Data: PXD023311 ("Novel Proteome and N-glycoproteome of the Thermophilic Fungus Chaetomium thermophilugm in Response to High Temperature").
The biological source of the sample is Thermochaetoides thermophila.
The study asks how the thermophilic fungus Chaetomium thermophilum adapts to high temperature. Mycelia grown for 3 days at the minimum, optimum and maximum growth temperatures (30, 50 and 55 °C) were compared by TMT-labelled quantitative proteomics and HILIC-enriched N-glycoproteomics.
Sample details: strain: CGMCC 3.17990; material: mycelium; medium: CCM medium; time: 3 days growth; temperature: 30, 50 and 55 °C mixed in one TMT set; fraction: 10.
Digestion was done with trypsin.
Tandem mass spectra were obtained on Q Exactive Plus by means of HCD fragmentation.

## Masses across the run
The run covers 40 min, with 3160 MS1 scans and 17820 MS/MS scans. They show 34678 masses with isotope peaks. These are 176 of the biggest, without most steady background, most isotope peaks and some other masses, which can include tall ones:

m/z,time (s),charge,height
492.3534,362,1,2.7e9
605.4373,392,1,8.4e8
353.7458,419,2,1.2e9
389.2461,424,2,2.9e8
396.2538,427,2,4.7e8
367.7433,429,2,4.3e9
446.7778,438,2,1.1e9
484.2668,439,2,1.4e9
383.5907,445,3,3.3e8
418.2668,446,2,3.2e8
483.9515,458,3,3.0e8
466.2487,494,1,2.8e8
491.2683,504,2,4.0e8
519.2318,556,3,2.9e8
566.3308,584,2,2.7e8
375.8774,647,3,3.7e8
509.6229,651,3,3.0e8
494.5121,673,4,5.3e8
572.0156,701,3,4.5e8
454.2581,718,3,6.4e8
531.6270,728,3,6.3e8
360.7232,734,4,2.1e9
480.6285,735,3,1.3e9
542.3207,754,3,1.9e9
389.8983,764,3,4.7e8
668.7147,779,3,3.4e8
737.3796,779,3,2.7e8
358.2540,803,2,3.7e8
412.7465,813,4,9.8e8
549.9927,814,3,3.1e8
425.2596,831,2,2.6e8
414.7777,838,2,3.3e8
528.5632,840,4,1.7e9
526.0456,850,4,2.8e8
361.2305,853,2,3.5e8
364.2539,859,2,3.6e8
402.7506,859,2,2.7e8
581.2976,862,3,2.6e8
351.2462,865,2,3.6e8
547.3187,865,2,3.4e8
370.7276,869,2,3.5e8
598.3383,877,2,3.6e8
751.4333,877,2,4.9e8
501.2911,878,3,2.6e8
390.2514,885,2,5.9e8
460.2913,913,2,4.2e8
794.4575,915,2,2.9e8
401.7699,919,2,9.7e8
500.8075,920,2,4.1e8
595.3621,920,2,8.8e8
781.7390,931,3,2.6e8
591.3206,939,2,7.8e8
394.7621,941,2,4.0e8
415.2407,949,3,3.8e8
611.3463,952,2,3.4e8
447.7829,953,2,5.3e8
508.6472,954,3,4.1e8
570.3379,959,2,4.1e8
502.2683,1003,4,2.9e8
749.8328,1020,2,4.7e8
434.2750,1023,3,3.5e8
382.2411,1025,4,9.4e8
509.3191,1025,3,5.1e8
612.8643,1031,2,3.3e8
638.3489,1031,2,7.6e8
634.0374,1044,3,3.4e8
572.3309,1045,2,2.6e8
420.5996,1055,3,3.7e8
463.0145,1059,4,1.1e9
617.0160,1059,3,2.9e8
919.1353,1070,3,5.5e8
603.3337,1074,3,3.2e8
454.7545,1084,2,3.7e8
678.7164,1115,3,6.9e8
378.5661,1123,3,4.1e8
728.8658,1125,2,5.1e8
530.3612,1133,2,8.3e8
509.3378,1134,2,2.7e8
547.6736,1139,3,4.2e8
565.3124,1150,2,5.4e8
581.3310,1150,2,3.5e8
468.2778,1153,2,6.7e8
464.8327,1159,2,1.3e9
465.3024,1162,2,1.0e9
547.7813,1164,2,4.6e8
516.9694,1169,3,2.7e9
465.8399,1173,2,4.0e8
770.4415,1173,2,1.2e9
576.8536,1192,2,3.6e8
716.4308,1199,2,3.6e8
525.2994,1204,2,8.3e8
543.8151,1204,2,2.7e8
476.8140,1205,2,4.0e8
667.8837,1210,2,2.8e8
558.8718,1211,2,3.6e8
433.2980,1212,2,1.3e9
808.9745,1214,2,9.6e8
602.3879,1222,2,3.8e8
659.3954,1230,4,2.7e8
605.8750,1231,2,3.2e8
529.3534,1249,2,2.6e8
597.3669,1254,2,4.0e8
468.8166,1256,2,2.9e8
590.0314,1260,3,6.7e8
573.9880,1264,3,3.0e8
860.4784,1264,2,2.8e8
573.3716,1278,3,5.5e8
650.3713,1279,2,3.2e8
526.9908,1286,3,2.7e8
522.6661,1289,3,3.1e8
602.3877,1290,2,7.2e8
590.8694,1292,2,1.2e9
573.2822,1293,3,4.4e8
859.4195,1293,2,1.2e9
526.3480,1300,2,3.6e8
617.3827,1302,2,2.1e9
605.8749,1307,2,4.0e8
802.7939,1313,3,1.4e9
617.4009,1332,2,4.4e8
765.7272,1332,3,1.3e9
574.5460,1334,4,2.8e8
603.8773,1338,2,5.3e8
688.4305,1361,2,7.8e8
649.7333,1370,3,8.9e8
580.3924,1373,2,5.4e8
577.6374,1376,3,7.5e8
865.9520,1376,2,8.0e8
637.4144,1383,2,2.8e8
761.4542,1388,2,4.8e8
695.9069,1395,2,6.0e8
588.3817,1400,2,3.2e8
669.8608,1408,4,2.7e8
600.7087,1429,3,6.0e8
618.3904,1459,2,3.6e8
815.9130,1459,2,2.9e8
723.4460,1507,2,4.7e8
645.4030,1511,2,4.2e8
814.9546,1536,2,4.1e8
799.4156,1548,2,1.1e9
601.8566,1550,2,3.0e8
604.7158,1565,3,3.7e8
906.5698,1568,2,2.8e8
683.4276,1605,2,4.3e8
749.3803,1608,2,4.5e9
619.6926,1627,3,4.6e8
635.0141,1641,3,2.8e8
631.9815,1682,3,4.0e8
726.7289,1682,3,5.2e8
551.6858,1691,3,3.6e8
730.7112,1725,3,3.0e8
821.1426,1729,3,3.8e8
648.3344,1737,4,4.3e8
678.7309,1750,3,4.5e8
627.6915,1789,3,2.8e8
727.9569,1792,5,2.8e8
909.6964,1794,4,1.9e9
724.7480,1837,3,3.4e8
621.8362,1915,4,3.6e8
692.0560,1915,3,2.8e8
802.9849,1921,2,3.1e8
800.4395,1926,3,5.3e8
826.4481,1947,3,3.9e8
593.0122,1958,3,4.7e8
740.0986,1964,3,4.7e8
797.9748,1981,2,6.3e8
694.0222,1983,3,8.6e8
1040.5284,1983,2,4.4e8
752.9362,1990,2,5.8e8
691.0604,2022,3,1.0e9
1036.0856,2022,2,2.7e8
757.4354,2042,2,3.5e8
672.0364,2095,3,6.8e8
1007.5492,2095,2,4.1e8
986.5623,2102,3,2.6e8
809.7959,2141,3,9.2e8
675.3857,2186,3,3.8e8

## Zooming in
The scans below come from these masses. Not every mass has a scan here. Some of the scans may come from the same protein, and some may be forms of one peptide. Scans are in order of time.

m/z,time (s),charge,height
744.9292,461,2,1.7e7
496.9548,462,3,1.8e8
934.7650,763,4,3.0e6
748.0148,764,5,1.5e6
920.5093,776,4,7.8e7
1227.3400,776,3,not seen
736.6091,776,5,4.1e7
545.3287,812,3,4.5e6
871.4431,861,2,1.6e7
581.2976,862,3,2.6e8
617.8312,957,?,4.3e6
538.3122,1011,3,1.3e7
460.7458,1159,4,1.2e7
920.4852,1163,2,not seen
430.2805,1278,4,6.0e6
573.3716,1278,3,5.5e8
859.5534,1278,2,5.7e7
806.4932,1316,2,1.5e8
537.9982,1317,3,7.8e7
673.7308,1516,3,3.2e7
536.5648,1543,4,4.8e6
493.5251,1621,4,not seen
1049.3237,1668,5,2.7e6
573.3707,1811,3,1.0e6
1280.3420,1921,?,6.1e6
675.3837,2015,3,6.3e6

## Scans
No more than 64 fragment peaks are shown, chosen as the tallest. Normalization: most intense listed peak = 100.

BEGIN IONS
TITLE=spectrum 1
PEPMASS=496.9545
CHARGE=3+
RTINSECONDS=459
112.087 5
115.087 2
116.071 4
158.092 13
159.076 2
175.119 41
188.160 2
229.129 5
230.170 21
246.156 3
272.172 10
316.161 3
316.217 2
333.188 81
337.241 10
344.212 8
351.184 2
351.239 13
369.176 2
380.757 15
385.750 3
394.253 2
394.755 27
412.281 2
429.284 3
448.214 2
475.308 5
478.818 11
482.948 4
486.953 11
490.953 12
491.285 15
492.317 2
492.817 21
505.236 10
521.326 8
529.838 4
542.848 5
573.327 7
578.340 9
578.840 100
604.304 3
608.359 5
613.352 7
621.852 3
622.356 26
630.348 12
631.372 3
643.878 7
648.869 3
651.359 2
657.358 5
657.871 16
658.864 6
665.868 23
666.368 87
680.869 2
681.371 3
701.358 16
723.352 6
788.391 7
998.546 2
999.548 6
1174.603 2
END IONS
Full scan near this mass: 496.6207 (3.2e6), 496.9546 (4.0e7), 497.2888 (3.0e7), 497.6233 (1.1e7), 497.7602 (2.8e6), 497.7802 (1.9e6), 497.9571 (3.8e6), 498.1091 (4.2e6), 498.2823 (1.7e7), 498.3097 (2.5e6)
Plausible peptides:
1. (tmt)-NK(tmt)SPVGDSAR (99%)
Fragment annotation: 175.119 -> y1, 246.156 -> y2, 333.188 -> y3, 448.214 -> y4, 505.236 -> y5, 604.304 -> y6, 701.358 -> y7, 351.184 -> y7^2, 788.391 -> y8, 573.327 -> y9^2, 344.212 -> b1, 351.239 -> b2^2, 394.755 -> b3^2, 492.817 -> b5^2, 521.326 -> b6^2, 578.840 -> b7^2, 622.356 -> b8^2, 657.871 -> b9^2, 158.092 -> y1-NH3, 229.129 -> y2-NH3, 316.161 -> y3-NH3, 385.750 -> b3-H2O^2, 613.352 -> b8-H2O^2, 648.869 -> b9-H2O^2, 316.217 -> a1, 490.953 -> prec-H2O^3, 491.285 -> prec-NH3^3, 159.076 -> int. SA, 369.176 -> int. PVGD, 112.087 -> immonium R-NH3, 230.170 -> intact tag

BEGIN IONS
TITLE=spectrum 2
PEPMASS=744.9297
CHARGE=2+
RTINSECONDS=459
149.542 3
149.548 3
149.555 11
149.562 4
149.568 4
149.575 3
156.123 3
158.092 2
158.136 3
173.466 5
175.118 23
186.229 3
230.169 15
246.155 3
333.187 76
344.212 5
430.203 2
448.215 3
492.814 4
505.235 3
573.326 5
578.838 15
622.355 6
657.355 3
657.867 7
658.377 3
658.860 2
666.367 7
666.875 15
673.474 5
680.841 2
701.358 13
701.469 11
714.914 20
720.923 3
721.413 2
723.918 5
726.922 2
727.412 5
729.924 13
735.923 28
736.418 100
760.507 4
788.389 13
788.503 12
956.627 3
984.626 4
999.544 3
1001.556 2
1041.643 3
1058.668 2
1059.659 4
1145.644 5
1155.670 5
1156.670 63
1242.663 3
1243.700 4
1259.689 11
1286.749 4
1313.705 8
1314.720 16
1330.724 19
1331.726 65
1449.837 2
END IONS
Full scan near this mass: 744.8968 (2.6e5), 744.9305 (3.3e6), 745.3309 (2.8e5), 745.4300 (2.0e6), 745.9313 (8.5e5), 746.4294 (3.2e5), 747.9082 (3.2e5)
The same neutral mass as scan 1, at another charge and at about the same time. Shared peaks include scan 1's y1, y2, y3, y4, y5, y7, y8 and y9^2.
Plausible peptides:
1. (tmt)-NK(tmt)SPVGDSAR (99%)
Fragment annotation: 175.118 -> y1, 246.155 -> y2, 333.187 -> y3, 448.215 -> y4, 505.235 -> y5, 701.358 -> y7, 788.389 -> y8, 1145.644 -> y9, 573.326 -> y9^2, 344.212 -> b1, 701.469 -> b2, 788.503 -> b3, 984.626 -> b5, 492.814 -> b5^2, 1041.643 -> b6, 1156.670 -> b7, 578.838 -> b7^2, 1243.700 -> b8, 622.355 -> b8^2, 657.867 -> b9^2, 158.092 -> y1-NH3, 430.203 -> y4-H2O, 673.474 -> a2, 760.507 -> a3, 956.627 -> a5, 735.923 -> prec-H2O^2, 736.418 -> prec-NH3^2, 230.169 -> intact tag

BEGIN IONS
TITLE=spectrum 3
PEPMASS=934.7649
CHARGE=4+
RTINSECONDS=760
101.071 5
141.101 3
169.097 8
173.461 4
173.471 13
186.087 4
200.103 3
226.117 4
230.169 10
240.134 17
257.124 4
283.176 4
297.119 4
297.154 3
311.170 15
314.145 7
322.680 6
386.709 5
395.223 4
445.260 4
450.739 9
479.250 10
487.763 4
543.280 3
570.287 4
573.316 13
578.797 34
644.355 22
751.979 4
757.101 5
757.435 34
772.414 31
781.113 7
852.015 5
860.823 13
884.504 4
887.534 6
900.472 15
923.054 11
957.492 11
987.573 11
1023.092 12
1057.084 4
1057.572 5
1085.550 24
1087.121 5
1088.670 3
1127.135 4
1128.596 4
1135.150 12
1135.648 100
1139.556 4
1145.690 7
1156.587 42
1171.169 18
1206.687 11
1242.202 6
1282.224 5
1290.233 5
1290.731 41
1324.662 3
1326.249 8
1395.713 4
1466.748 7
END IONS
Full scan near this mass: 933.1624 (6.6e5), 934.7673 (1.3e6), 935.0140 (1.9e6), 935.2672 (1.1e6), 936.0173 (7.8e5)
Plausible peptides:
1. (tmt)-SQQAQQGQAPAAAPQAEAAAEK(tmt)PK(tmt)E(cam)EK(tmt) (35%)
2. (tmt)-SQQAQQGQAPAAAPQAEAAAEK(tmt)PK(tmt)EE(cam)K(tmt) (35%)
Positional isomers that this scan does not fully resolve.
Fragment annotation under the best match: 1145.690 -> y5, 751.979 -> y6^2, 852.015 -> y8^2, 887.534 -> y9^2, 923.054 -> y10^2, 987.573 -> y11^2, 1023.092 -> y12^2, 1087.121 -> y13^2, 1135.648 -> y14^2, 757.435 -> y14^3, 1171.169 -> y15^2, 781.113 -> y15^3, 1206.687 -> y16^2, 1242.202 -> y17^2, 1290.731 -> y18^2, 860.823 -> y18^3, 1326.249 -> y19^2, 884.504 -> y19^3, 445.260 -> b2, 573.316 -> b3, 644.355 -> b4, 772.414 -> b5, 900.472 -> b6, 957.492 -> b7, 1085.550 -> b8, 1156.587 -> b9, 1395.713 -> b12, 1466.748 -> b13, 1127.135 -> y14-NH3^2, 1282.224 -> y18-NH3^2, 1139.556 -> b9-NH3, 1128.596 -> a9, 141.101 -> int. AP-CO, 169.097 -> int. AP, 186.087 -> int. QG, 200.103 -> int. QA, 226.117 -> int. PQ, 240.134 -> int. APA, 257.124 -> int. QQ, 297.154 -> int. QAP, 311.170 -> int. APAA, 314.145 -> int. QQG, 101.071 -> immonium Q, 230.169 -> intact tag

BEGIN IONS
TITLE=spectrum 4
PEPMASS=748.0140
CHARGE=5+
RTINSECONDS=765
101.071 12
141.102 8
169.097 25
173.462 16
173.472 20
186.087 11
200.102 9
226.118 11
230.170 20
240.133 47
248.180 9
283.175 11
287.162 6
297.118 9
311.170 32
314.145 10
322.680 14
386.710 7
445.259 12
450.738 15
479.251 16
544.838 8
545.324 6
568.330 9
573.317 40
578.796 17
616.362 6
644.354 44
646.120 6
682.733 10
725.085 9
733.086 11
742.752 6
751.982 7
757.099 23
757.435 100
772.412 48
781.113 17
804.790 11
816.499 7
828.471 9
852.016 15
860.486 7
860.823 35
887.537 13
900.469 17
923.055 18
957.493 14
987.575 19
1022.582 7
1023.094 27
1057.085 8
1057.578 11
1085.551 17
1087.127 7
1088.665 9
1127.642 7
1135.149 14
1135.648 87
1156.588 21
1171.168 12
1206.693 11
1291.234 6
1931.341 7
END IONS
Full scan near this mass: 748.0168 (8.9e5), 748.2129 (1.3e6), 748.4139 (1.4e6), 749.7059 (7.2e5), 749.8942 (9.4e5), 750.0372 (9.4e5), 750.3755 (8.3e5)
Plausible peptides:
1. (tmt)-SQQAQQGQAPAAAPQAEAAAE(cam)K(tmt)PK(tmt)EEK(tmt) (80%)
Fragment annotation: 1088.665 -> y5, 544.838 -> y5^2, 816.499 -> y7^2, 852.016 -> y8^2, 887.537 -> y9^2, 923.055 -> y10^2, 987.575 -> y11^2, 1023.094 -> y12^2, 1087.127 -> y13^2, 725.085 -> y13^3, 1135.648 -> y14^2, 757.435 -> y14^3, 1171.168 -> y15^2, 781.113 -> y15^3, 1206.693 -> y16^2, 804.790 -> y16^3, 828.471 -> y17^3, 860.823 -> y18^3, 445.259 -> b2, 573.317 -> b3, 644.354 -> b4, 772.412 -> b5, 900.469 -> b6, 957.493 -> b7, 1085.551 -> b8, 1156.588 -> b9, 545.324 -> a3, 616.362 -> a4, 141.102 -> int. AP-CO, 169.097 -> int. AP, 186.087 -> int. QG, 200.102 -> int. QA, 226.118 -> int. PQ, 240.133 -> int. APA, 311.170 -> int. APAA, 314.145 -> int. QQG, 101.071 -> immonium Q, 230.170 -> intact tag

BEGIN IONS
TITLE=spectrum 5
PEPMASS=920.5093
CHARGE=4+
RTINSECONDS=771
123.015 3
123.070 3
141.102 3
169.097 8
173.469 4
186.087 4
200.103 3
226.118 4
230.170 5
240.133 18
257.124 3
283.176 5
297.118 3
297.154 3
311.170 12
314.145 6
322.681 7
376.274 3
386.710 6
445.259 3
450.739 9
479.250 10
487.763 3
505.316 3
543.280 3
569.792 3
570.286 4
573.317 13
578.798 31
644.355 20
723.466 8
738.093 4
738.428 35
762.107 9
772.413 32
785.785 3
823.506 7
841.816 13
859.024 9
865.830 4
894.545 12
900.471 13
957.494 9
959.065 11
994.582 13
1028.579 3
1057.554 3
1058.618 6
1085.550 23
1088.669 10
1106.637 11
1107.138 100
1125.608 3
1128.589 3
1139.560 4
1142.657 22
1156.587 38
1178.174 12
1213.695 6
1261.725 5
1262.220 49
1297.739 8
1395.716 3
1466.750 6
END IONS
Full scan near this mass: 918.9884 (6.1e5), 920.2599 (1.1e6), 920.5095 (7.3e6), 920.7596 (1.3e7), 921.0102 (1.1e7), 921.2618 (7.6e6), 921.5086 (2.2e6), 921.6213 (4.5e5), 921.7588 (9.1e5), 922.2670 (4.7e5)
Plausible peptides:
1. (tmt)-SQQAQQGQAPAAAPQAEAAAEK(tmt)PK(tmt)EEK(tmt) (99%)
Fragment annotation: 376.274 -> y1, 505.316 -> y2, 1088.669 -> y5, 723.466 -> y6^2, 823.506 -> y8^2, 859.024 -> y9^2, 894.545 -> y10^2, 959.065 -> y11^2, 994.582 -> y12^2, 1058.618 -> y13^2, 1107.138 -> y14^2, 738.428 -> y14^3, 1142.657 -> y15^2, 762.107 -> y15^3, 1178.174 -> y16^2, 785.785 -> y16^3, 1213.695 -> y17^2, 1262.220 -> y18^2, 841.816 -> y18^3, 1297.739 -> y19^2, 445.259 -> b2, 573.317 -> b3, 644.355 -> b4, 772.413 -> b5, 900.471 -> b6, 957.494 -> b7, 1085.550 -> b8, 1156.587 -> b9, 1395.716 -> b12, 1466.750 -> b13, 1139.560 -> b9-NH3, 1057.554 -> a8, 1128.589 -> a9, 141.102 -> int. AP-CO, 169.097 -> int. AP, 186.087 -> int. QG, 200.103 -> int. QA, 226.118 -> int. PQ, 240.133 -> int. APA, 257.124 -> int. QQ, 297.154 -> int. QAP, 311.170 -> int. APAA, 314.145 -> int. QQG, 230.170 -> intact tag

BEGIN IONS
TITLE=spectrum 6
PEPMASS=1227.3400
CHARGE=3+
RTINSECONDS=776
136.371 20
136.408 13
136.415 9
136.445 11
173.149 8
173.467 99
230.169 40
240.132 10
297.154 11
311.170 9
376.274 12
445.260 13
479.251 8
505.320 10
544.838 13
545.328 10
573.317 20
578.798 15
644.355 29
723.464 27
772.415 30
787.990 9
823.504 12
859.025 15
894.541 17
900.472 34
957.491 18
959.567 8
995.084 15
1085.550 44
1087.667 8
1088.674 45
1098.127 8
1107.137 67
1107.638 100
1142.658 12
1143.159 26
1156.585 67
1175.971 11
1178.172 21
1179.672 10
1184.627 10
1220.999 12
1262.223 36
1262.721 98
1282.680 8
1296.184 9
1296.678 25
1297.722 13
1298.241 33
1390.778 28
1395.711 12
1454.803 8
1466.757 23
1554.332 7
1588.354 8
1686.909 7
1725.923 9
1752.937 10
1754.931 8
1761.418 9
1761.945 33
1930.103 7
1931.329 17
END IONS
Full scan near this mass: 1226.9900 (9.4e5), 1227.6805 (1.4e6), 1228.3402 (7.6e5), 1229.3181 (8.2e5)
Plausible peptides:
1. (tmt)-SQQAQQGQAPAAAPQAEAAAEK(tmt)PK(tmt)EEK(tmt) as its M+1 isotope (65%)
2. (tmt)-SQQAQQGQAPAAAPQ(deam)AEAAAEK(tmt)PK(tmt)EEK(tmt) (20%)
The 1 Da shift has two readings: isotope or deamidation.
Fragment annotation under the best match: 376.274 -> y1, 505.320 -> y2, 1088.674 -> y5, 544.838 -> y5^2, 723.464 -> y6^2, 787.990 -> y7^2, 823.504 -> y8^2, 859.025 -> y9^2, 894.541 -> y10^2, 1107.137 -> y14^2, 1142.658 -> y15^2, 1178.172 -> y16^2, 1262.223 -> y18^2, 445.260 -> b2, 573.317 -> b3, 644.355 -> b4, 772.415 -> b5, 900.472 -> b6, 957.491 -> b7, 1085.550 -> b8, 1156.585 -> b9, 1395.711 -> b12, 1466.757 -> b13, 1296.184 -> b22^2, 1098.127 -> y14-H2O^2, 545.328 -> a3, 1220.999 -> prec-H2O^3, 240.132 -> int. APA, 297.154 -> int. QAP, 311.170 -> int. APAA, 230.169 -> intact tag, 1107.638 -> y14^2 13C, 1143.159 -> y15^2 13C, 1262.721 -> y18^2 13C, 1296.678 -> b22^2 13C

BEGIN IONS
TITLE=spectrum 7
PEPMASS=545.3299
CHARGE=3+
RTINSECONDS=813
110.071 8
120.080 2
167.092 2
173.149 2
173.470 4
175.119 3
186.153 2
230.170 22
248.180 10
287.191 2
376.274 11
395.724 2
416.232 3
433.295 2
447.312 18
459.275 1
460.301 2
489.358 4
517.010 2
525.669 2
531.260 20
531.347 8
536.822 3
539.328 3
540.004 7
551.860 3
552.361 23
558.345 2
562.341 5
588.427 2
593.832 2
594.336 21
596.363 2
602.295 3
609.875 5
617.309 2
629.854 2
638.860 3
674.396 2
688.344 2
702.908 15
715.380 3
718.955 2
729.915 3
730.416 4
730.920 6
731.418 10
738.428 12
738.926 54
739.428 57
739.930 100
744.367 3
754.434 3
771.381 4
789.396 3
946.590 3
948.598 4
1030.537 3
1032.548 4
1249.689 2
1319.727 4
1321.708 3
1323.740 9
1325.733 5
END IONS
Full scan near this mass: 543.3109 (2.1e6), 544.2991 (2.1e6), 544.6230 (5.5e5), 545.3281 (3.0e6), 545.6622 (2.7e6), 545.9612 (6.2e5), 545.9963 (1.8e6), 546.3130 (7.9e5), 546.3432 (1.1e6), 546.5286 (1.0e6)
Plausible peptides:
1. (tmt)-GEN(deam)ALK(tmt)DAK(tmt) (99%)
Fragment annotation: 376.274 -> y1, 447.312 -> y2, 562.341 -> y3, 460.301 -> y4^2, 552.361 -> y6^2, 609.875 -> y7^2, 674.396 -> y8^2, 287.191 -> b1, 416.232 -> b2, 531.260 -> b3, 602.295 -> b4, 715.380 -> b5, 536.822 -> b6^2, 594.336 -> b7^2, 629.854 -> b8^2, 539.328 -> prec-H2O^3, 230.170 -> intact tag

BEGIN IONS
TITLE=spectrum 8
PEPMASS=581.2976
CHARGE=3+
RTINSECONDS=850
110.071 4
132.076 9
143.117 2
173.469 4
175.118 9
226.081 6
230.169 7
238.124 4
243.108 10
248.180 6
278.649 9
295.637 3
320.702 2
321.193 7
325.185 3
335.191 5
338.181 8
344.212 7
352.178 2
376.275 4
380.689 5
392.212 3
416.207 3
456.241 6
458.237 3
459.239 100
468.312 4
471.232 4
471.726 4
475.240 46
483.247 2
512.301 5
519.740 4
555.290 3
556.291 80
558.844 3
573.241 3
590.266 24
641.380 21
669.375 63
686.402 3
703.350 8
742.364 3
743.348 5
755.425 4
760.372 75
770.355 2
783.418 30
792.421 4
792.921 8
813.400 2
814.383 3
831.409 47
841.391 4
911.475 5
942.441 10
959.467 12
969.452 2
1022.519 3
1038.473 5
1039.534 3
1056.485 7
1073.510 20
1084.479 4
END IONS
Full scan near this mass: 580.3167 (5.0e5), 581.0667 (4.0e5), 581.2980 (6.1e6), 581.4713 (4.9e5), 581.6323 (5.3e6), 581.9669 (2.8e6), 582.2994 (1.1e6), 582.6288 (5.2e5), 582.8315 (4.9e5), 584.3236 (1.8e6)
Plausible peptides:
1. (tmt)-NDPINQAGIDHYR (99%)
Fragment annotation: 175.118 -> y1, 338.181 -> y2, 475.240 -> y3, 238.124 -> y3^2, 590.266 -> y4, 295.637 -> y4^2, 703.350 -> y5, 352.178 -> y5^2, 760.372 -> y6, 380.689 -> y6^2, 831.409 -> y7, 416.207 -> y7^2, 959.467 -> y8, 1073.510 -> y9, 344.212 -> b1, 459.239 -> b2, 556.291 -> b3, 669.375 -> b4, 783.418 -> b5, 911.475 -> b6, 1039.534 -> b8, 573.241 -> y4-NH3, 742.364 -> y6-H2O, 743.348 -> y6-NH3, 813.400 -> y7-H2O, 814.383 -> y7-NH3, 942.441 -> y8-NH3, 471.232 -> y8-H2O^2, 471.726 -> y8-NH3^2, 1056.485 -> y9-NH3, 641.380 -> a4, 755.425 -> a5, 243.108 -> int. NQ, 325.185 -> int. PIN, 110.071 -> immonium H, 230.169 -> intact tag

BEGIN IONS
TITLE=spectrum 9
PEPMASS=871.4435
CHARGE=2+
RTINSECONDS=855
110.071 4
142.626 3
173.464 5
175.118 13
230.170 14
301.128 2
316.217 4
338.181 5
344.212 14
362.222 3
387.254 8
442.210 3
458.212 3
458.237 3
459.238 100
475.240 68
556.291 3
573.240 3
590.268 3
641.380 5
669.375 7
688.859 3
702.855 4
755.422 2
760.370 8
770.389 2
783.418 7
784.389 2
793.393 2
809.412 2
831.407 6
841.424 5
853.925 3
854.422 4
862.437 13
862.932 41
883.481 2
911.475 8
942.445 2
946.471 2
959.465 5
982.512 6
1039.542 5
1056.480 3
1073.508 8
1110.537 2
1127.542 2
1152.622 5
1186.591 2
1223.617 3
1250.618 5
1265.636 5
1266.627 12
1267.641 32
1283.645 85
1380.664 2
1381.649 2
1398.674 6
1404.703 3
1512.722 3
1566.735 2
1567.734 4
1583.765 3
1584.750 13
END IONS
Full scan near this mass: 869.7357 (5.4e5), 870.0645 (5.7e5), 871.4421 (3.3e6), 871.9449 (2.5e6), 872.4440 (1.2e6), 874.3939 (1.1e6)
The same neutral mass as scan 8, at another charge and at about the same time. Shared peaks include scan 8's y1, y2, y3, y4, y6, y7, y8 and y9.
Plausible peptides:
1. (tmt)-NDPINQAGIDHYR (99%)
Fragment annotation: 175.118 -> y1, 338.181 -> y2, 475.240 -> y3, 590.268 -> y4, 760.370 -> y6, 831.407 -> y7, 959.465 -> y8, 1073.508 -> y9, 1186.591 -> y10, 1283.645 -> y11, 1398.674 -> y12, 344.212 -> b1, 459.238 -> b2, 556.291 -> b3, 669.375 -> b4, 783.418 -> b5, 911.475 -> b6, 982.512 -> b7, 1039.542 -> b8, 1152.622 -> b9, 1267.641 -> b10, 1404.703 -> b11, 702.855 -> b11^2, 784.389 -> b12^2, 458.212 -> y3-NH3, 573.240 -> y4-NH3, 942.445 -> y8-NH3, 1056.480 -> y9-NH3, 1265.636 -> y11-H2O, 1266.627 -> y11-NH3, 1380.664 -> y12-H2O, 1381.649 -> y12-NH3, 442.210 -> b2-NH3, 1250.618 -> b10-NH3, 316.217 -> a1, 641.380 -> a4, 755.422 -> a5, 883.481 -> a6, 862.437 -> prec-H2O^2, 862.932 -> prec-NH3^2, 301.128 -> int. HY, 110.071 -> immonium H, 230.170 -> intact tag

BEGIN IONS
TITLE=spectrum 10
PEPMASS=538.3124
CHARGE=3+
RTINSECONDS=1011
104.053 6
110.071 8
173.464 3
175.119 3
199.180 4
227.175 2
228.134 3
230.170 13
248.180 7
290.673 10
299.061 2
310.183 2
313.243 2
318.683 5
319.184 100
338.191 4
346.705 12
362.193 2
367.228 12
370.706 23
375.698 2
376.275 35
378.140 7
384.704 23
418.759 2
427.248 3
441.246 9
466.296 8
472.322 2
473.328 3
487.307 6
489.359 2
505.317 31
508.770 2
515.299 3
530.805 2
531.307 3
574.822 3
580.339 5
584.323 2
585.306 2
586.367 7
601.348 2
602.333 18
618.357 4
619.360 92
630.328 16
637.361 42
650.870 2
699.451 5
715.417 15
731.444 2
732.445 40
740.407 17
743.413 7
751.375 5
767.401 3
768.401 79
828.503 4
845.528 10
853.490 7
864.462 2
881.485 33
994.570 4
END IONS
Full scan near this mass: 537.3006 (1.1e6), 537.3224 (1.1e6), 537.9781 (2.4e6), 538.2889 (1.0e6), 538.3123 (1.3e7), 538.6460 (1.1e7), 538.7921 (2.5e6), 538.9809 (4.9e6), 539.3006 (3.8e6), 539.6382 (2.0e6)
Plausible peptides:
1. (tmt)-HVNGMLLNEK(tmt) (99%)
Fragment annotation: 376.275 -> y1, 505.317 -> y2, 619.360 -> y3, 310.183 -> y3^2, 732.445 -> y4, 845.528 -> y5, 367.228 -> b1, 466.296 -> b2, 580.339 -> b3, 290.673 -> b3^2, 637.361 -> b4, 319.184 -> b4^2, 768.401 -> b5, 384.704 -> b5^2, 881.485 -> b6, 441.246 -> b6^2, 994.570 -> b7, 487.307 -> y2-H2O, 601.348 -> y3-H2O, 602.333 -> y3-NH3, 715.417 -> y4-NH3, 828.503 -> y5-NH3, 751.375 -> b5-NH3, 375.698 -> b5-H2O^2, 864.462 -> b6-NH3, 740.407 -> a5, 853.490 -> a6, 199.180 -> int. LL-CO, 227.175 -> int. LL, 228.134 -> int. LN, 104.053 -> immonium M, 110.071 -> immonium H, 230.170 -> intact tag

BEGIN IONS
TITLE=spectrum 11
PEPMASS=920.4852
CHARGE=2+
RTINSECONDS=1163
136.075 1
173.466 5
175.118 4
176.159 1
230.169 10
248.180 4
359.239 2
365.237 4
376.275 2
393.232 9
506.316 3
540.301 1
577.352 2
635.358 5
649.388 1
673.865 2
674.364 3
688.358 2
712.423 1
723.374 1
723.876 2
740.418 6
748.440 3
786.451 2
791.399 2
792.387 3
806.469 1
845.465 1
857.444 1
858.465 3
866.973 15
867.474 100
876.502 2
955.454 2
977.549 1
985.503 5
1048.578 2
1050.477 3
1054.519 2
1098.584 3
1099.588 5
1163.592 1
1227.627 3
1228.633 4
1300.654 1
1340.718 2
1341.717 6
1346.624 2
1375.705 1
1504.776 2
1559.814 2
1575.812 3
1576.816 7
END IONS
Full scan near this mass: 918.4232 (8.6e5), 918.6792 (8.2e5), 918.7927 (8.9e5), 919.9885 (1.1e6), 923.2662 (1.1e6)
Plausible peptides:
1. (tmt)-YFHDYVHAMAK(tmt) (90%)
Fragment annotation: 376.275 -> y1, 649.388 -> y4, 786.451 -> y5, 1048.578 -> y7, 1163.592 -> y8, 1300.654 -> y9, 393.232 -> b1, 540.301 -> b2, 792.387 -> b4, 955.454 -> b5, 1054.519 -> b6, 365.237 -> a1, 136.075 -> immonium Y, 230.169 -> intact tag

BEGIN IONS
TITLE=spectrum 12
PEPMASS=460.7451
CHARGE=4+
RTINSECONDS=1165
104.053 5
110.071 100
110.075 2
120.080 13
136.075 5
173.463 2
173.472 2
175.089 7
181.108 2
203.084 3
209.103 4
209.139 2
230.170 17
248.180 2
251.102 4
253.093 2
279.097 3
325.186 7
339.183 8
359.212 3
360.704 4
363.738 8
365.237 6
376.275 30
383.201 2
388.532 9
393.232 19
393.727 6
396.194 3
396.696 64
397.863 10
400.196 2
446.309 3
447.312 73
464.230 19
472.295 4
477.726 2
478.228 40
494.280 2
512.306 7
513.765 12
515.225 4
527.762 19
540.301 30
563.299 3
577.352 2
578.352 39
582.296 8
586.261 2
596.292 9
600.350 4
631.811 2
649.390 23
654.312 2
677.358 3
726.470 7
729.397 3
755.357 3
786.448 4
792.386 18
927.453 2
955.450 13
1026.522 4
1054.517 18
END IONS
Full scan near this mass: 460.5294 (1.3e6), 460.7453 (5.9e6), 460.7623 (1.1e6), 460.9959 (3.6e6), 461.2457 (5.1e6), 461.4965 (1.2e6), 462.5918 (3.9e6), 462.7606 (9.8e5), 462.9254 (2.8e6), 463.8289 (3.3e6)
The same neutral mass as scan 11, at another charge and at about the same time. Shared peaks include scan 11's b1, b2, b4, b5, b6, y1, y4 and y5.
Plausible peptides:
1. (tmt)-YFHDYVHAMAK(tmt) (99%)
Fragment annotation: 376.275 -> y1, 447.312 -> y2, 578.352 -> y3, 649.390 -> y4, 786.448 -> y5, 393.727 -> y5^2, 393.232 -> b1, 540.301 -> b2, 677.358 -> b3, 339.183 -> b3^2, 792.386 -> b4, 396.696 -> b4^2, 955.450 -> b5, 478.228 -> b5^2, 1054.517 -> b6, 527.762 -> b6^2, 596.292 -> b7^2, 397.863 -> b7^3, 631.811 -> b8^2, 365.237 -> a1, 512.306 -> a2, 927.453 -> a5, 1026.522 -> a6, 175.089 -> int. AM-CO, 181.108 -> int. HA-CO, 203.084 -> int. AM, 209.103 -> int. HA, 251.102 -> int. DY-CO, 253.093 -> int. HD, 279.097 -> int. DY, 400.196 -> int. YVH, 515.225 -> int. HDYV, 104.053 -> immonium M, 110.071 -> immonium H, 120.080 -> immonium F, 136.075 -> immonium Y, 230.170 -> intact tag

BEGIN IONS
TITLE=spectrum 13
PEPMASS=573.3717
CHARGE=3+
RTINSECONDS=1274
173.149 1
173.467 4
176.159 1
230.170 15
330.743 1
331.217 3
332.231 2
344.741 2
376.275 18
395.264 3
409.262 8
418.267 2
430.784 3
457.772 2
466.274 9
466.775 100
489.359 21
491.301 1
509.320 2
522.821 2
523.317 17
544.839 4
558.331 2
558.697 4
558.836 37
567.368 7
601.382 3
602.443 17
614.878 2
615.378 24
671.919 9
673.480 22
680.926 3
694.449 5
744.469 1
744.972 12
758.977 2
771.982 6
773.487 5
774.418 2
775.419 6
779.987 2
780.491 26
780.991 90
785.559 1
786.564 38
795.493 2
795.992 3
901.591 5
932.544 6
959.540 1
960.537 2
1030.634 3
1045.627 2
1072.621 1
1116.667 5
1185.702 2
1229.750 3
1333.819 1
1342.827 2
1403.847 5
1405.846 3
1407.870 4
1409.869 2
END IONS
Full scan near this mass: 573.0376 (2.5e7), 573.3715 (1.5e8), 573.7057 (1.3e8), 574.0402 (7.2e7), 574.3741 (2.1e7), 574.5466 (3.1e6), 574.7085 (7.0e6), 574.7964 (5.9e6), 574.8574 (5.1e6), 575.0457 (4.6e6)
Plausible peptides:
1. (tmt)-TK(tmt)EDIALLK(tmt) (99%)
Fragment annotation: 376.275 -> y1, 489.359 -> y2, 602.443 -> y3, 673.480 -> y4, 786.564 -> y5, 901.591 -> y6, 1030.634 -> y7, 694.449 -> y8^2, 331.217 -> b1, 344.741 -> b2^2, 409.262 -> b3^2, 932.544 -> b4, 466.775 -> b4^2, 1045.627 -> b5, 523.317 -> b5^2, 1116.667 -> b6, 558.836 -> b6^2, 1229.750 -> b7, 615.378 -> b7^2, 1342.827 -> b8, 671.919 -> b8^2, 457.772 -> b4-H2O^2, 567.368 -> prec-H2O^3, 230.170 -> intact tag

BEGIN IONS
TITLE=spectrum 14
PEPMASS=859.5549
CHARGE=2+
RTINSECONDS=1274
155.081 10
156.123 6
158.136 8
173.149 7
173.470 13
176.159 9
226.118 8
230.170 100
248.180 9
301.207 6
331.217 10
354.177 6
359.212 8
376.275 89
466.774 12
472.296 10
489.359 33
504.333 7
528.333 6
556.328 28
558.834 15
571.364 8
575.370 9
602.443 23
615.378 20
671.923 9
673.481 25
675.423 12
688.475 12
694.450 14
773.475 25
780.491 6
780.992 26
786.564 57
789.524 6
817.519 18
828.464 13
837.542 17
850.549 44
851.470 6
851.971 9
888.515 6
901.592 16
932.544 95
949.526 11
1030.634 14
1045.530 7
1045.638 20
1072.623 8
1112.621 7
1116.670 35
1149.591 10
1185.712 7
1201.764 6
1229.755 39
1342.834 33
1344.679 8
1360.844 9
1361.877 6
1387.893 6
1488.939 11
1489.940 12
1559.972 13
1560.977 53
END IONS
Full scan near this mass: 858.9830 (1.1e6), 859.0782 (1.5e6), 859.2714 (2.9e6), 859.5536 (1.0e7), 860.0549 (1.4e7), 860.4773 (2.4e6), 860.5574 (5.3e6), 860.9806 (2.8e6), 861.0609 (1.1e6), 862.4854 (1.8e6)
Same neutral mass as scan 13, at another charge and at about the same time. The peaks in common include that scan's y1, y2, y3, y4, y5, y6, y7 and y8^2.
Plausible peptides:
1. (tmt)-TK(tmt)EDIALLK(tmt) (99%)
Fragment annotation: 376.275 -> y1, 489.359 -> y2, 602.443 -> y3, 673.481 -> y4, 786.564 -> y5, 901.592 -> y6, 1030.634 -> y7, 1387.893 -> y8, 694.450 -> y8^2, 331.217 -> b1, 688.475 -> b2, 817.519 -> b3, 932.544 -> b4, 466.774 -> b4^2, 1045.638 -> b5, 1116.670 -> b6, 558.834 -> b6^2, 1229.755 -> b7, 615.378 -> b7^2, 1342.834 -> b8, 671.923 -> b8^2, 789.524 -> a3, 850.549 -> prec-H2O^2, 230.170 -> intact tag
Probably co-isolated: (tmt)-ELVSNASDALDK(tmt), 2+, precursor 860.48. Ions: 472.296 -> b2, 571.364 -> b3, 675.423 -> y4, 1045.530 -> b8, 1149.591 -> y9, 1344.679 -> b11

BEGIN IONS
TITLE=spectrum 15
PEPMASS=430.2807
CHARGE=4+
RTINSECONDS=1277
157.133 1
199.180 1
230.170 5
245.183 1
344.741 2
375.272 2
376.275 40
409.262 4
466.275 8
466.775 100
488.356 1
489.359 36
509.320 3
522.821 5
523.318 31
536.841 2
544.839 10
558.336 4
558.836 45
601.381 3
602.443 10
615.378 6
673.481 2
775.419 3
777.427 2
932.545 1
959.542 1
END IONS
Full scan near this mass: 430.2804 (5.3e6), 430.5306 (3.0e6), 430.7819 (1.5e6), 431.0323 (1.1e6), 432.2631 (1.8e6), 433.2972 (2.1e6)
The same neutral mass as scan 13, in a different charge state and at about the same time. Recurring here: scan 13's b4^2, b5^2, b6^2, b7^2, y1, y2, y3 and y4.
Plausible peptides:
1. (tmt)-TK(tmt)EDIALLK(tmt) (99%)
Fragment annotation: 376.275 -> y1, 489.359 -> y2, 245.183 -> y2^2, 602.443 -> y3, 673.481 -> y4, 344.741 -> b2^2, 409.262 -> b3^2, 932.545 -> b4, 466.775 -> b4^2, 523.318 -> b5^2, 558.836 -> b6^2, 615.378 -> b7^2, 230.170 -> intact tag

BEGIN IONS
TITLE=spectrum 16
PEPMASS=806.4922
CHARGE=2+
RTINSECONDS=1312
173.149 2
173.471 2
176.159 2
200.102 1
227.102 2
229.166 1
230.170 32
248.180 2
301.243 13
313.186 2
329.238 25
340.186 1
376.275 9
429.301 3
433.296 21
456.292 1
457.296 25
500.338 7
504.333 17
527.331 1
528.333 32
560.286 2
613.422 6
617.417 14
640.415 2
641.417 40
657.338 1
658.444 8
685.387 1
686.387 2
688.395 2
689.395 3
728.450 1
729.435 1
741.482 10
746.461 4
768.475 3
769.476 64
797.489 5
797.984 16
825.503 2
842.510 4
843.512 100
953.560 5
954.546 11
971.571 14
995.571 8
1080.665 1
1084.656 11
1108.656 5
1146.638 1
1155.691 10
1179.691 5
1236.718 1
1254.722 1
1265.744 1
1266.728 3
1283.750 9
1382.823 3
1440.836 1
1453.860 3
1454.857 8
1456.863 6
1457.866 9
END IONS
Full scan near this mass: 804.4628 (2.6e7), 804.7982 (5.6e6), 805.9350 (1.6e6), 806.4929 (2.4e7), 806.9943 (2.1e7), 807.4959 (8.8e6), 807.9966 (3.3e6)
Plausible peptides:
1. (tmt)-VQALQPELAGK(tmt) (99%)
Fragment annotation: 376.275 -> y1, 433.296 -> y2, 504.333 -> y3, 617.417 -> y4, 746.461 -> y5, 843.512 -> y6, 971.571 -> y7, 1084.656 -> y8, 1155.691 -> y9, 1283.750 -> y10, 329.238 -> b1, 457.296 -> b2, 528.333 -> b3, 641.417 -> b4, 769.476 -> b5, 995.571 -> b7, 1108.656 -> b8, 1179.691 -> b9, 1236.718 -> b10, 728.450 -> y5-H2O, 729.435 -> y5-NH3, 825.503 -> y6-H2O, 953.560 -> y7-H2O, 954.546 -> y7-NH3, 1265.744 -> y10-H2O, 1266.728 -> y10-NH3, 301.243 -> a1, 429.301 -> a2, 500.338 -> a3, 613.422 -> a4, 741.482 -> a5, 1080.665 -> a8, 797.489 -> prec-H2O^2, 797.984 -> prec-NH3^2, 200.102 -> int. QA, 227.102 -> int. PE, 313.186 -> int. QAL, 340.186 -> int. PEL, 230.170 -> intact tag

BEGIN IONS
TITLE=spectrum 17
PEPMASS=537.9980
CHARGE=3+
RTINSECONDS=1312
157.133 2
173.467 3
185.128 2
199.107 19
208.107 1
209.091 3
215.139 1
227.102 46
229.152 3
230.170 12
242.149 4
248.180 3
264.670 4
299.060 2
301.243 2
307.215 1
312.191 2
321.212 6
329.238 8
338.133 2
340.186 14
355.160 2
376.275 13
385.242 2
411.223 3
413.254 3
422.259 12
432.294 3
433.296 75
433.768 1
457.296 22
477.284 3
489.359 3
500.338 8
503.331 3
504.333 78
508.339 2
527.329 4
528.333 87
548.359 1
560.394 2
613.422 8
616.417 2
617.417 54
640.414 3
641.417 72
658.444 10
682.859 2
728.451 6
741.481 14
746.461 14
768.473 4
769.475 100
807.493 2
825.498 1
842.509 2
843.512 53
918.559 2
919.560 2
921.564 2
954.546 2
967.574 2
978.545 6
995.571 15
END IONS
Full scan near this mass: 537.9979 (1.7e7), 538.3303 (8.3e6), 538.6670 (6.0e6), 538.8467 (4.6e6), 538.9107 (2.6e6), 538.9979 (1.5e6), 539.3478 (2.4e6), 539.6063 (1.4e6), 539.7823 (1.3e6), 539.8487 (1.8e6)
The same neutral mass as scan 16, in a different charge state and at about the same time. The peaks in common include that scan's b5, b7, y1, y2, y3, y4, y5 and y6.
Plausible peptides:
1. (tmt)-VQALQPELAGK(tmt) (99%)
Fragment annotation: 376.275 -> y1, 433.296 -> y2, 504.333 -> y3, 617.417 -> y4, 746.461 -> y5, 843.512 -> y6, 422.259 -> y6^2, 329.238 -> b1, 457.296 -> b2, 528.333 -> b3, 641.417 -> b4, 769.475 -> b5, 995.571 -> b7, 728.451 -> y5-H2O, 825.498 -> y6-H2O, 413.254 -> y6-H2O^2, 954.546 -> y7-NH3, 477.284 -> y7-H2O^2, 978.545 -> b7-NH3, 301.243 -> a1, 500.338 -> a3, 613.422 -> a4, 741.481 -> a5, 967.574 -> a7, 157.133 -> int. AL-CO, 185.128 -> int. AL, 199.107 -> int. PE-CO, 209.091 -> int. PE-H2O, 227.102 -> int. PE, 242.149 -> int. LQ, 340.186 -> int. PEL, 355.160 -> int. QPE, 411.223 -> int. PELA, 230.170 -> intact tag

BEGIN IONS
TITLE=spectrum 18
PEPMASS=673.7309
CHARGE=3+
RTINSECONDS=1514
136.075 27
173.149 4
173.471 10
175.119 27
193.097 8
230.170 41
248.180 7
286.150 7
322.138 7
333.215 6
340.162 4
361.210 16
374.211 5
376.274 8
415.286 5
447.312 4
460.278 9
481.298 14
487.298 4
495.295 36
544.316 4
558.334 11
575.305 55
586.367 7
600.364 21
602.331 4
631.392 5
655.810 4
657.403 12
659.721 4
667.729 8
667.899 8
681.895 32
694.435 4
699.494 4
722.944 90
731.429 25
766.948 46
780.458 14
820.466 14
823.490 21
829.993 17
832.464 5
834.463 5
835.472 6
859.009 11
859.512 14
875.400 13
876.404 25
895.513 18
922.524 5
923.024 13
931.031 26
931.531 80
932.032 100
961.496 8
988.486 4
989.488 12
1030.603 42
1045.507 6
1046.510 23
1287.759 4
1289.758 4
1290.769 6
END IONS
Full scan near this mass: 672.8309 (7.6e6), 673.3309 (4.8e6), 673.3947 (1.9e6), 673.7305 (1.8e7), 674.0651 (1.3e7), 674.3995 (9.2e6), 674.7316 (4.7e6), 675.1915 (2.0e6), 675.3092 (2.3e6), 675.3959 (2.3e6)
Plausible peptides:
1. (tmt)-MVDGK(tmt)PLYVALAQR (99%)
Fragment annotation: 175.119 -> y1, 374.211 -> y3, 487.298 -> y4, 558.334 -> y5, 657.403 -> y6, 820.466 -> y7, 1030.603 -> y9, 694.435 -> y10^2, 722.944 -> y11^2, 780.458 -> y12^2, 829.993 -> y13^2, 361.210 -> b1, 460.278 -> b2, 575.305 -> b3, 495.295 -> b5^2, 600.364 -> b7^2, 681.895 -> b8^2, 731.429 -> b9^2, 766.948 -> b10^2, 823.490 -> b11^2, 859.009 -> b12^2, 286.150 -> y2-NH3, 333.215 -> a1, 667.729 -> prec-H2O^3, 415.286 -> int. GK(tmt), 544.316 -> int. PLYVA, 136.075 -> immonium Y, 230.170 -> intact tag, 859.512 -> b12^2 13C

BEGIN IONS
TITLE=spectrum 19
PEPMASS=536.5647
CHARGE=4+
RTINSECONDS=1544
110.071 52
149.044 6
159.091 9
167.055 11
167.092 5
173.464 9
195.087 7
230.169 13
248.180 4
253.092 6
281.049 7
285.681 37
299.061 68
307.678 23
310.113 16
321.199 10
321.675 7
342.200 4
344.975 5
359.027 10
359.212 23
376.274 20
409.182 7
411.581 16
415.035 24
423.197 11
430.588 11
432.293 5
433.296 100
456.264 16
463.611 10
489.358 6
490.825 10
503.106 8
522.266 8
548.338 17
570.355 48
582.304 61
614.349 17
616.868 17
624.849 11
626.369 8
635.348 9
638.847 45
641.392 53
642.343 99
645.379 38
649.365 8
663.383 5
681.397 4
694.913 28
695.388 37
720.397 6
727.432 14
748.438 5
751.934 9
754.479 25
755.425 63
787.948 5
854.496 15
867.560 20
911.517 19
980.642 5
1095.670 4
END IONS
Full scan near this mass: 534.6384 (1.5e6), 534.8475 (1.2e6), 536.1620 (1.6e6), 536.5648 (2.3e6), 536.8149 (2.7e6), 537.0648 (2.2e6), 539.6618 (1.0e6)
Plausible peptides:
1. (tmt)-EPWIVGHN(deam)ILIAHGK(tmt) (99%)
Fragment annotation: 376.274 -> y1, 433.296 -> y2, 570.355 -> y3, 285.681 -> y3^2, 641.392 -> y4, 321.199 -> y4^2, 754.479 -> y5, 867.560 -> y6, 980.642 -> y7, 490.825 -> y7^2, 1095.670 -> y8, 548.338 -> y8^2, 616.868 -> y9^2, 411.581 -> y9^3, 645.379 -> y10^2, 430.588 -> y10^3, 694.913 -> y11^2, 463.611 -> y11^3, 359.212 -> b1, 456.264 -> b2, 642.343 -> b3, 755.425 -> b4, 854.496 -> b5, 911.517 -> b6, 582.304 -> b8^2, 638.847 -> b9^2, 695.388 -> b10^2, 751.934 -> b11^2, 614.349 -> a3, 727.432 -> a4, 167.092 -> int. GH-CO, 195.087 -> int. GH, 253.092 -> int. HN(deam), 310.113 -> int. GHN(deam), 342.200 -> int. N(deam)IL, 409.182 -> int. VGHN(deam), 423.197 -> int. GHN(deam)I, 110.071 -> immonium H, 159.091 -> immonium W, 230.169 -> intact tag

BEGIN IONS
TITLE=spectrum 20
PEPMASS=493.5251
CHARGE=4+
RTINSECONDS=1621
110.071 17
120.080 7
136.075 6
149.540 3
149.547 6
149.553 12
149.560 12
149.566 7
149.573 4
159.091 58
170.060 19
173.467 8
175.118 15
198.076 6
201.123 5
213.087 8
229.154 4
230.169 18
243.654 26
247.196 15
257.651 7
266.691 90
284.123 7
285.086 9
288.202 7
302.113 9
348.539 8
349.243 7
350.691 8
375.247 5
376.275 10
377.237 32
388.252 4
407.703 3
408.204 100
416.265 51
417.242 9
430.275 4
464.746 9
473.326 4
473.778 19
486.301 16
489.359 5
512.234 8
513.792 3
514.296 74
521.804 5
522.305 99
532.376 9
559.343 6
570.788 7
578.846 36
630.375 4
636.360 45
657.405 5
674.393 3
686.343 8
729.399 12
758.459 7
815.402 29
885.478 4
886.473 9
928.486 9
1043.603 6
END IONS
Plausible peptides:
1. (tmt)-FHWDLPDALDK(tmt)R (99%)
Fragment annotation: 175.118 -> y1, 532.376 -> y2, 266.691 -> y2^2, 416.265 -> y5^2, 473.778 -> y6^2, 1043.603 -> y7, 522.305 -> y7^2, 348.539 -> y7^3, 578.846 -> y8^2, 636.360 -> y9^2, 729.399 -> y10^2, 377.237 -> b1, 514.296 -> b2, 257.651 -> b2^2, 350.691 -> b3^2, 815.402 -> b4, 408.204 -> b4^2, 928.486 -> b5, 464.746 -> b5^2, 570.788 -> b7^2, 630.375 -> y3-NH3, 513.792 -> y7-NH3^2, 349.243 -> a1, 486.301 -> a2, 213.087 -> int. PD, 284.123 -> int. PDA, 302.113 -> int. WD, 512.234 -> int. PDALD, 110.071 -> immonium H, 120.080 -> immonium F, 159.091 -> immonium W, 230.169 -> intact tag

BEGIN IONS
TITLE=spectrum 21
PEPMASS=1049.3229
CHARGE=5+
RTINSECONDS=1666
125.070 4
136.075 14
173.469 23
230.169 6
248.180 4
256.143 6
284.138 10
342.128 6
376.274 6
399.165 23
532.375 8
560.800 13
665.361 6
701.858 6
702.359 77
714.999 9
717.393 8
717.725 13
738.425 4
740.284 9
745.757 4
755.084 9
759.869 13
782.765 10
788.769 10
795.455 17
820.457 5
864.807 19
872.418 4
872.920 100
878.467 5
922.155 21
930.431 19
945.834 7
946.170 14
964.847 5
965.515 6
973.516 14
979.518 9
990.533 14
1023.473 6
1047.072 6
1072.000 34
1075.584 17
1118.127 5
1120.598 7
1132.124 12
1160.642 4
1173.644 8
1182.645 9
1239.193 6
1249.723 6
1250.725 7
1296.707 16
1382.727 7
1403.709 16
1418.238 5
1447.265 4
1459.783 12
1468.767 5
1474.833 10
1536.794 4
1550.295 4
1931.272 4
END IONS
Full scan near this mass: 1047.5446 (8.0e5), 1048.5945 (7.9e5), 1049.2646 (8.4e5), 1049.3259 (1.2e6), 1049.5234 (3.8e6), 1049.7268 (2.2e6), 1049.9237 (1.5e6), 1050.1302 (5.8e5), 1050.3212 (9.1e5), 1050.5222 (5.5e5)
Plausible peptides:
1. (tmt)-VYREEFK(tmt)PTQGGEIGITLN(deam)GDATYPWDPEDPADIEAC(cam)DRK(tmt) as its M+1 isotope (90%)
Fragment annotation: 376.274 -> y1, 532.375 -> y2, 878.467 -> y5, 1120.598 -> y7, 560.800 -> y7^2, 1403.709 -> y10, 702.359 -> y10^2, 759.869 -> y11^2, 872.920 -> y13^2, 930.431 -> y14^2, 1023.473 -> y15^2, 1072.000 -> y16^2, 714.999 -> y16^3, 990.533 -> b13^2, 1047.072 -> b14^2, 1075.584 -> b15^2, 717.393 -> b15^3, 1132.124 -> b16^2, 755.084 -> b16^3, 1182.645 -> b17^2, 788.769 -> b17^3, 1239.193 -> b18^2, 1296.707 -> b19^2, 864.807 -> b19^3, 1382.727 -> b21^2, 922.155 -> b21^3, 1418.238 -> b22^2, 945.834 -> b22^3, 1468.767 -> b23^2, 979.518 -> b23^3, 1550.295 -> b24^2, 1173.644 -> b17-H2O^2, 256.143 -> int. PW-CO, 284.138 -> int. PW, 342.128 -> int. DPE, 399.165 -> int. PWD, 740.284 -> int. PWDPED, 136.075 -> immonium Y, 230.169 -> intact tag, 717.725 -> b15^3 13C, 946.170 -> b22^3 13C

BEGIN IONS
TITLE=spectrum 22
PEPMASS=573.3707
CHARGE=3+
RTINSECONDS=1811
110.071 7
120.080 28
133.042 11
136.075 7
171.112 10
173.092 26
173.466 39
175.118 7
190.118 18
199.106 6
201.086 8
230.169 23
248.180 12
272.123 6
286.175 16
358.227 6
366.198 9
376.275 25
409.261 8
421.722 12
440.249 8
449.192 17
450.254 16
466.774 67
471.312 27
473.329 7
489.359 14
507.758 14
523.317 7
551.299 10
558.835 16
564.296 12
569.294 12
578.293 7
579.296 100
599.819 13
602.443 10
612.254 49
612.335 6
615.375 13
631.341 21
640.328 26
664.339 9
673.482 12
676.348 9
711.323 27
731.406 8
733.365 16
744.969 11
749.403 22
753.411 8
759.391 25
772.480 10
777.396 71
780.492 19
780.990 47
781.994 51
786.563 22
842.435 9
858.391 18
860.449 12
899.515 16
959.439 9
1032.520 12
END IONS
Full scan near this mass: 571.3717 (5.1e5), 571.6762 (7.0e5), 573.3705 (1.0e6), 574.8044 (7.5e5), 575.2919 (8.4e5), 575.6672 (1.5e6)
Same precursor as scan 13, but 9 min later. Shared peaks include that scan's b5^2, b6^2, b7^2, y1, y2, y3, y4 and y5.
Plausible peptides:
1. (tmt)-TK(tmt)EDIALLK(tmt) (99%)
Fragment annotation: 376.275 -> y1, 489.359 -> y2, 602.443 -> y3, 673.482 -> y4, 786.563 -> y5, 409.261 -> b3^2, 466.774 -> b4^2, 523.317 -> b5^2, 558.835 -> b6^2, 615.375 -> b7^2, 230.169 -> intact tag

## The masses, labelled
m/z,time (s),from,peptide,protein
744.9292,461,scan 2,(tmt)-NK(tmt)SPVGDSAR,beta-glucosidase (G0SHK8)
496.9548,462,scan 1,(tmt)-NK(tmt)SPVGDSAR,beta-glucosidase (G0SHK8)
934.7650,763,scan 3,(tmt)-SQQAQQGQAPAAAPQAEAAAEK(tmt)PK(tmt)E(cam)EK(tmt) (only a guess),"Polyadenylate-binding protein (G0SAP2), if the peptide is right"
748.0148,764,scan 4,(tmt)-SQQAQQGQAPAAAPQAEAAAE(cam)K(tmt)PK(tmt)EEK(tmt) (uncertain),"Polyadenylate-binding protein (G0SAP2), if the peptide is right"
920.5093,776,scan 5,(tmt)-SQQAQQGQAPAAAPQAEAAAEK(tmt)PK(tmt)EEK(tmt),Polyadenylate-binding protein (G0SAP2)
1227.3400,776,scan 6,(tmt)-SQQAQQGQAPAAAPQAEAAAEK(tmt)PK(tmt)EEK(tmt) as its M+1 isotope (uncertain),Polyadenylate-binding protein (G0SAP2)
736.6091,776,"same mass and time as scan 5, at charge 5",(tmt)-SQQAQQGQAPAAAPQAEAAAEK(tmt)PK(tmt)EEK(tmt),Polyadenylate-binding protein (G0SAP2)
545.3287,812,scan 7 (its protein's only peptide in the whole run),(tmt)-GEN(deam)ALK(tmt)DAK(tmt),"KRT1 of Homo sapiens (or a close relative), a contaminant (rests on one peptide)"
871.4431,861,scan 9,(tmt)-NDPINQAGIDHYR,beta-glucosidase (G0SHK8)
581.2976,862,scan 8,(tmt)-NDPINQAGIDHYR,beta-glucosidase (G0SHK8)
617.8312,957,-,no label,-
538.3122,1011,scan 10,(tmt)-HVNGMLLNEK(tmt),Polyadenylate-binding protein (G0SAP2)
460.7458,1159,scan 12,(tmt)-YFHDYVHAMAK(tmt),beta-glucosidase (G0SHK8)
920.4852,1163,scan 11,(tmt)-YFHDYVHAMAK(tmt),beta-glucosidase (G0SHK8)
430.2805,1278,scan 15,(tmt)-TK(tmt)EDIALLK(tmt),beta-glucosidase (G0SHK8)
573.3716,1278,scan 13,(tmt)-TK(tmt)EDIALLK(tmt),beta-glucosidase (G0SHK8)
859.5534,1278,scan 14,(tmt)-TK(tmt)EDIALLK(tmt),beta-glucosidase (G0SHK8)
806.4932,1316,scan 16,(tmt)-VQALQPELAGK(tmt),Polyadenylate-binding protein (G0SAP2)
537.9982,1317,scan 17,(tmt)-VQALQPELAGK(tmt),Polyadenylate-binding protein (G0SAP2)
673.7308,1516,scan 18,(tmt)-MVDGK(tmt)PLYVALAQR,Polyadenylate-binding protein (G0SAP2)
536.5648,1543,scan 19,(tmt)-EPWIVGHN(deam)ILIAHGK(tmt),beta-glucosidase (G0SHK8)
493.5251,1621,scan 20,(tmt)-FHWDLPDALDK(tmt)R,beta-glucosidase (G0SHK8)
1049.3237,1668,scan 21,(tmt)-VYREEFK(tmt)PTQGGEIGITLN(deam)GDATYPWDPEDPADIEAC(cam)DRK(tmt) as its M+1 isotope,beta-glucosidase (G0SHK8)
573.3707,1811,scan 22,(tmt)-TK(tmt)EDIALLK(tmt),beta-glucosidase (G0SHK8)
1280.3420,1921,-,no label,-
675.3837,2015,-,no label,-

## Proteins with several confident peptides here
- Scans 1, 2, 8, 9, 11, 12, 13, 14, 15, 19, 20, 21 and 22: 7 peptides of beta-glucosidase (CTHT_0070390, G0SHK8, Chaetomium thermophilum). These scans cover residues 58-66, 89-101, 119-130, 189-213, 217-256 and 402-412 of its 500 residues.
- Scans 5, 6, 10, 16, 17 and 18: 4 peptides of Polyadenylate-binding protein (CTHT_0042990, G0SAP2, Chaetomium thermophilum). These scans cover residues 215-224, 458-471, 695-705 and 745-771 of its 777 residues. Scans 3 and 4 may belong here too.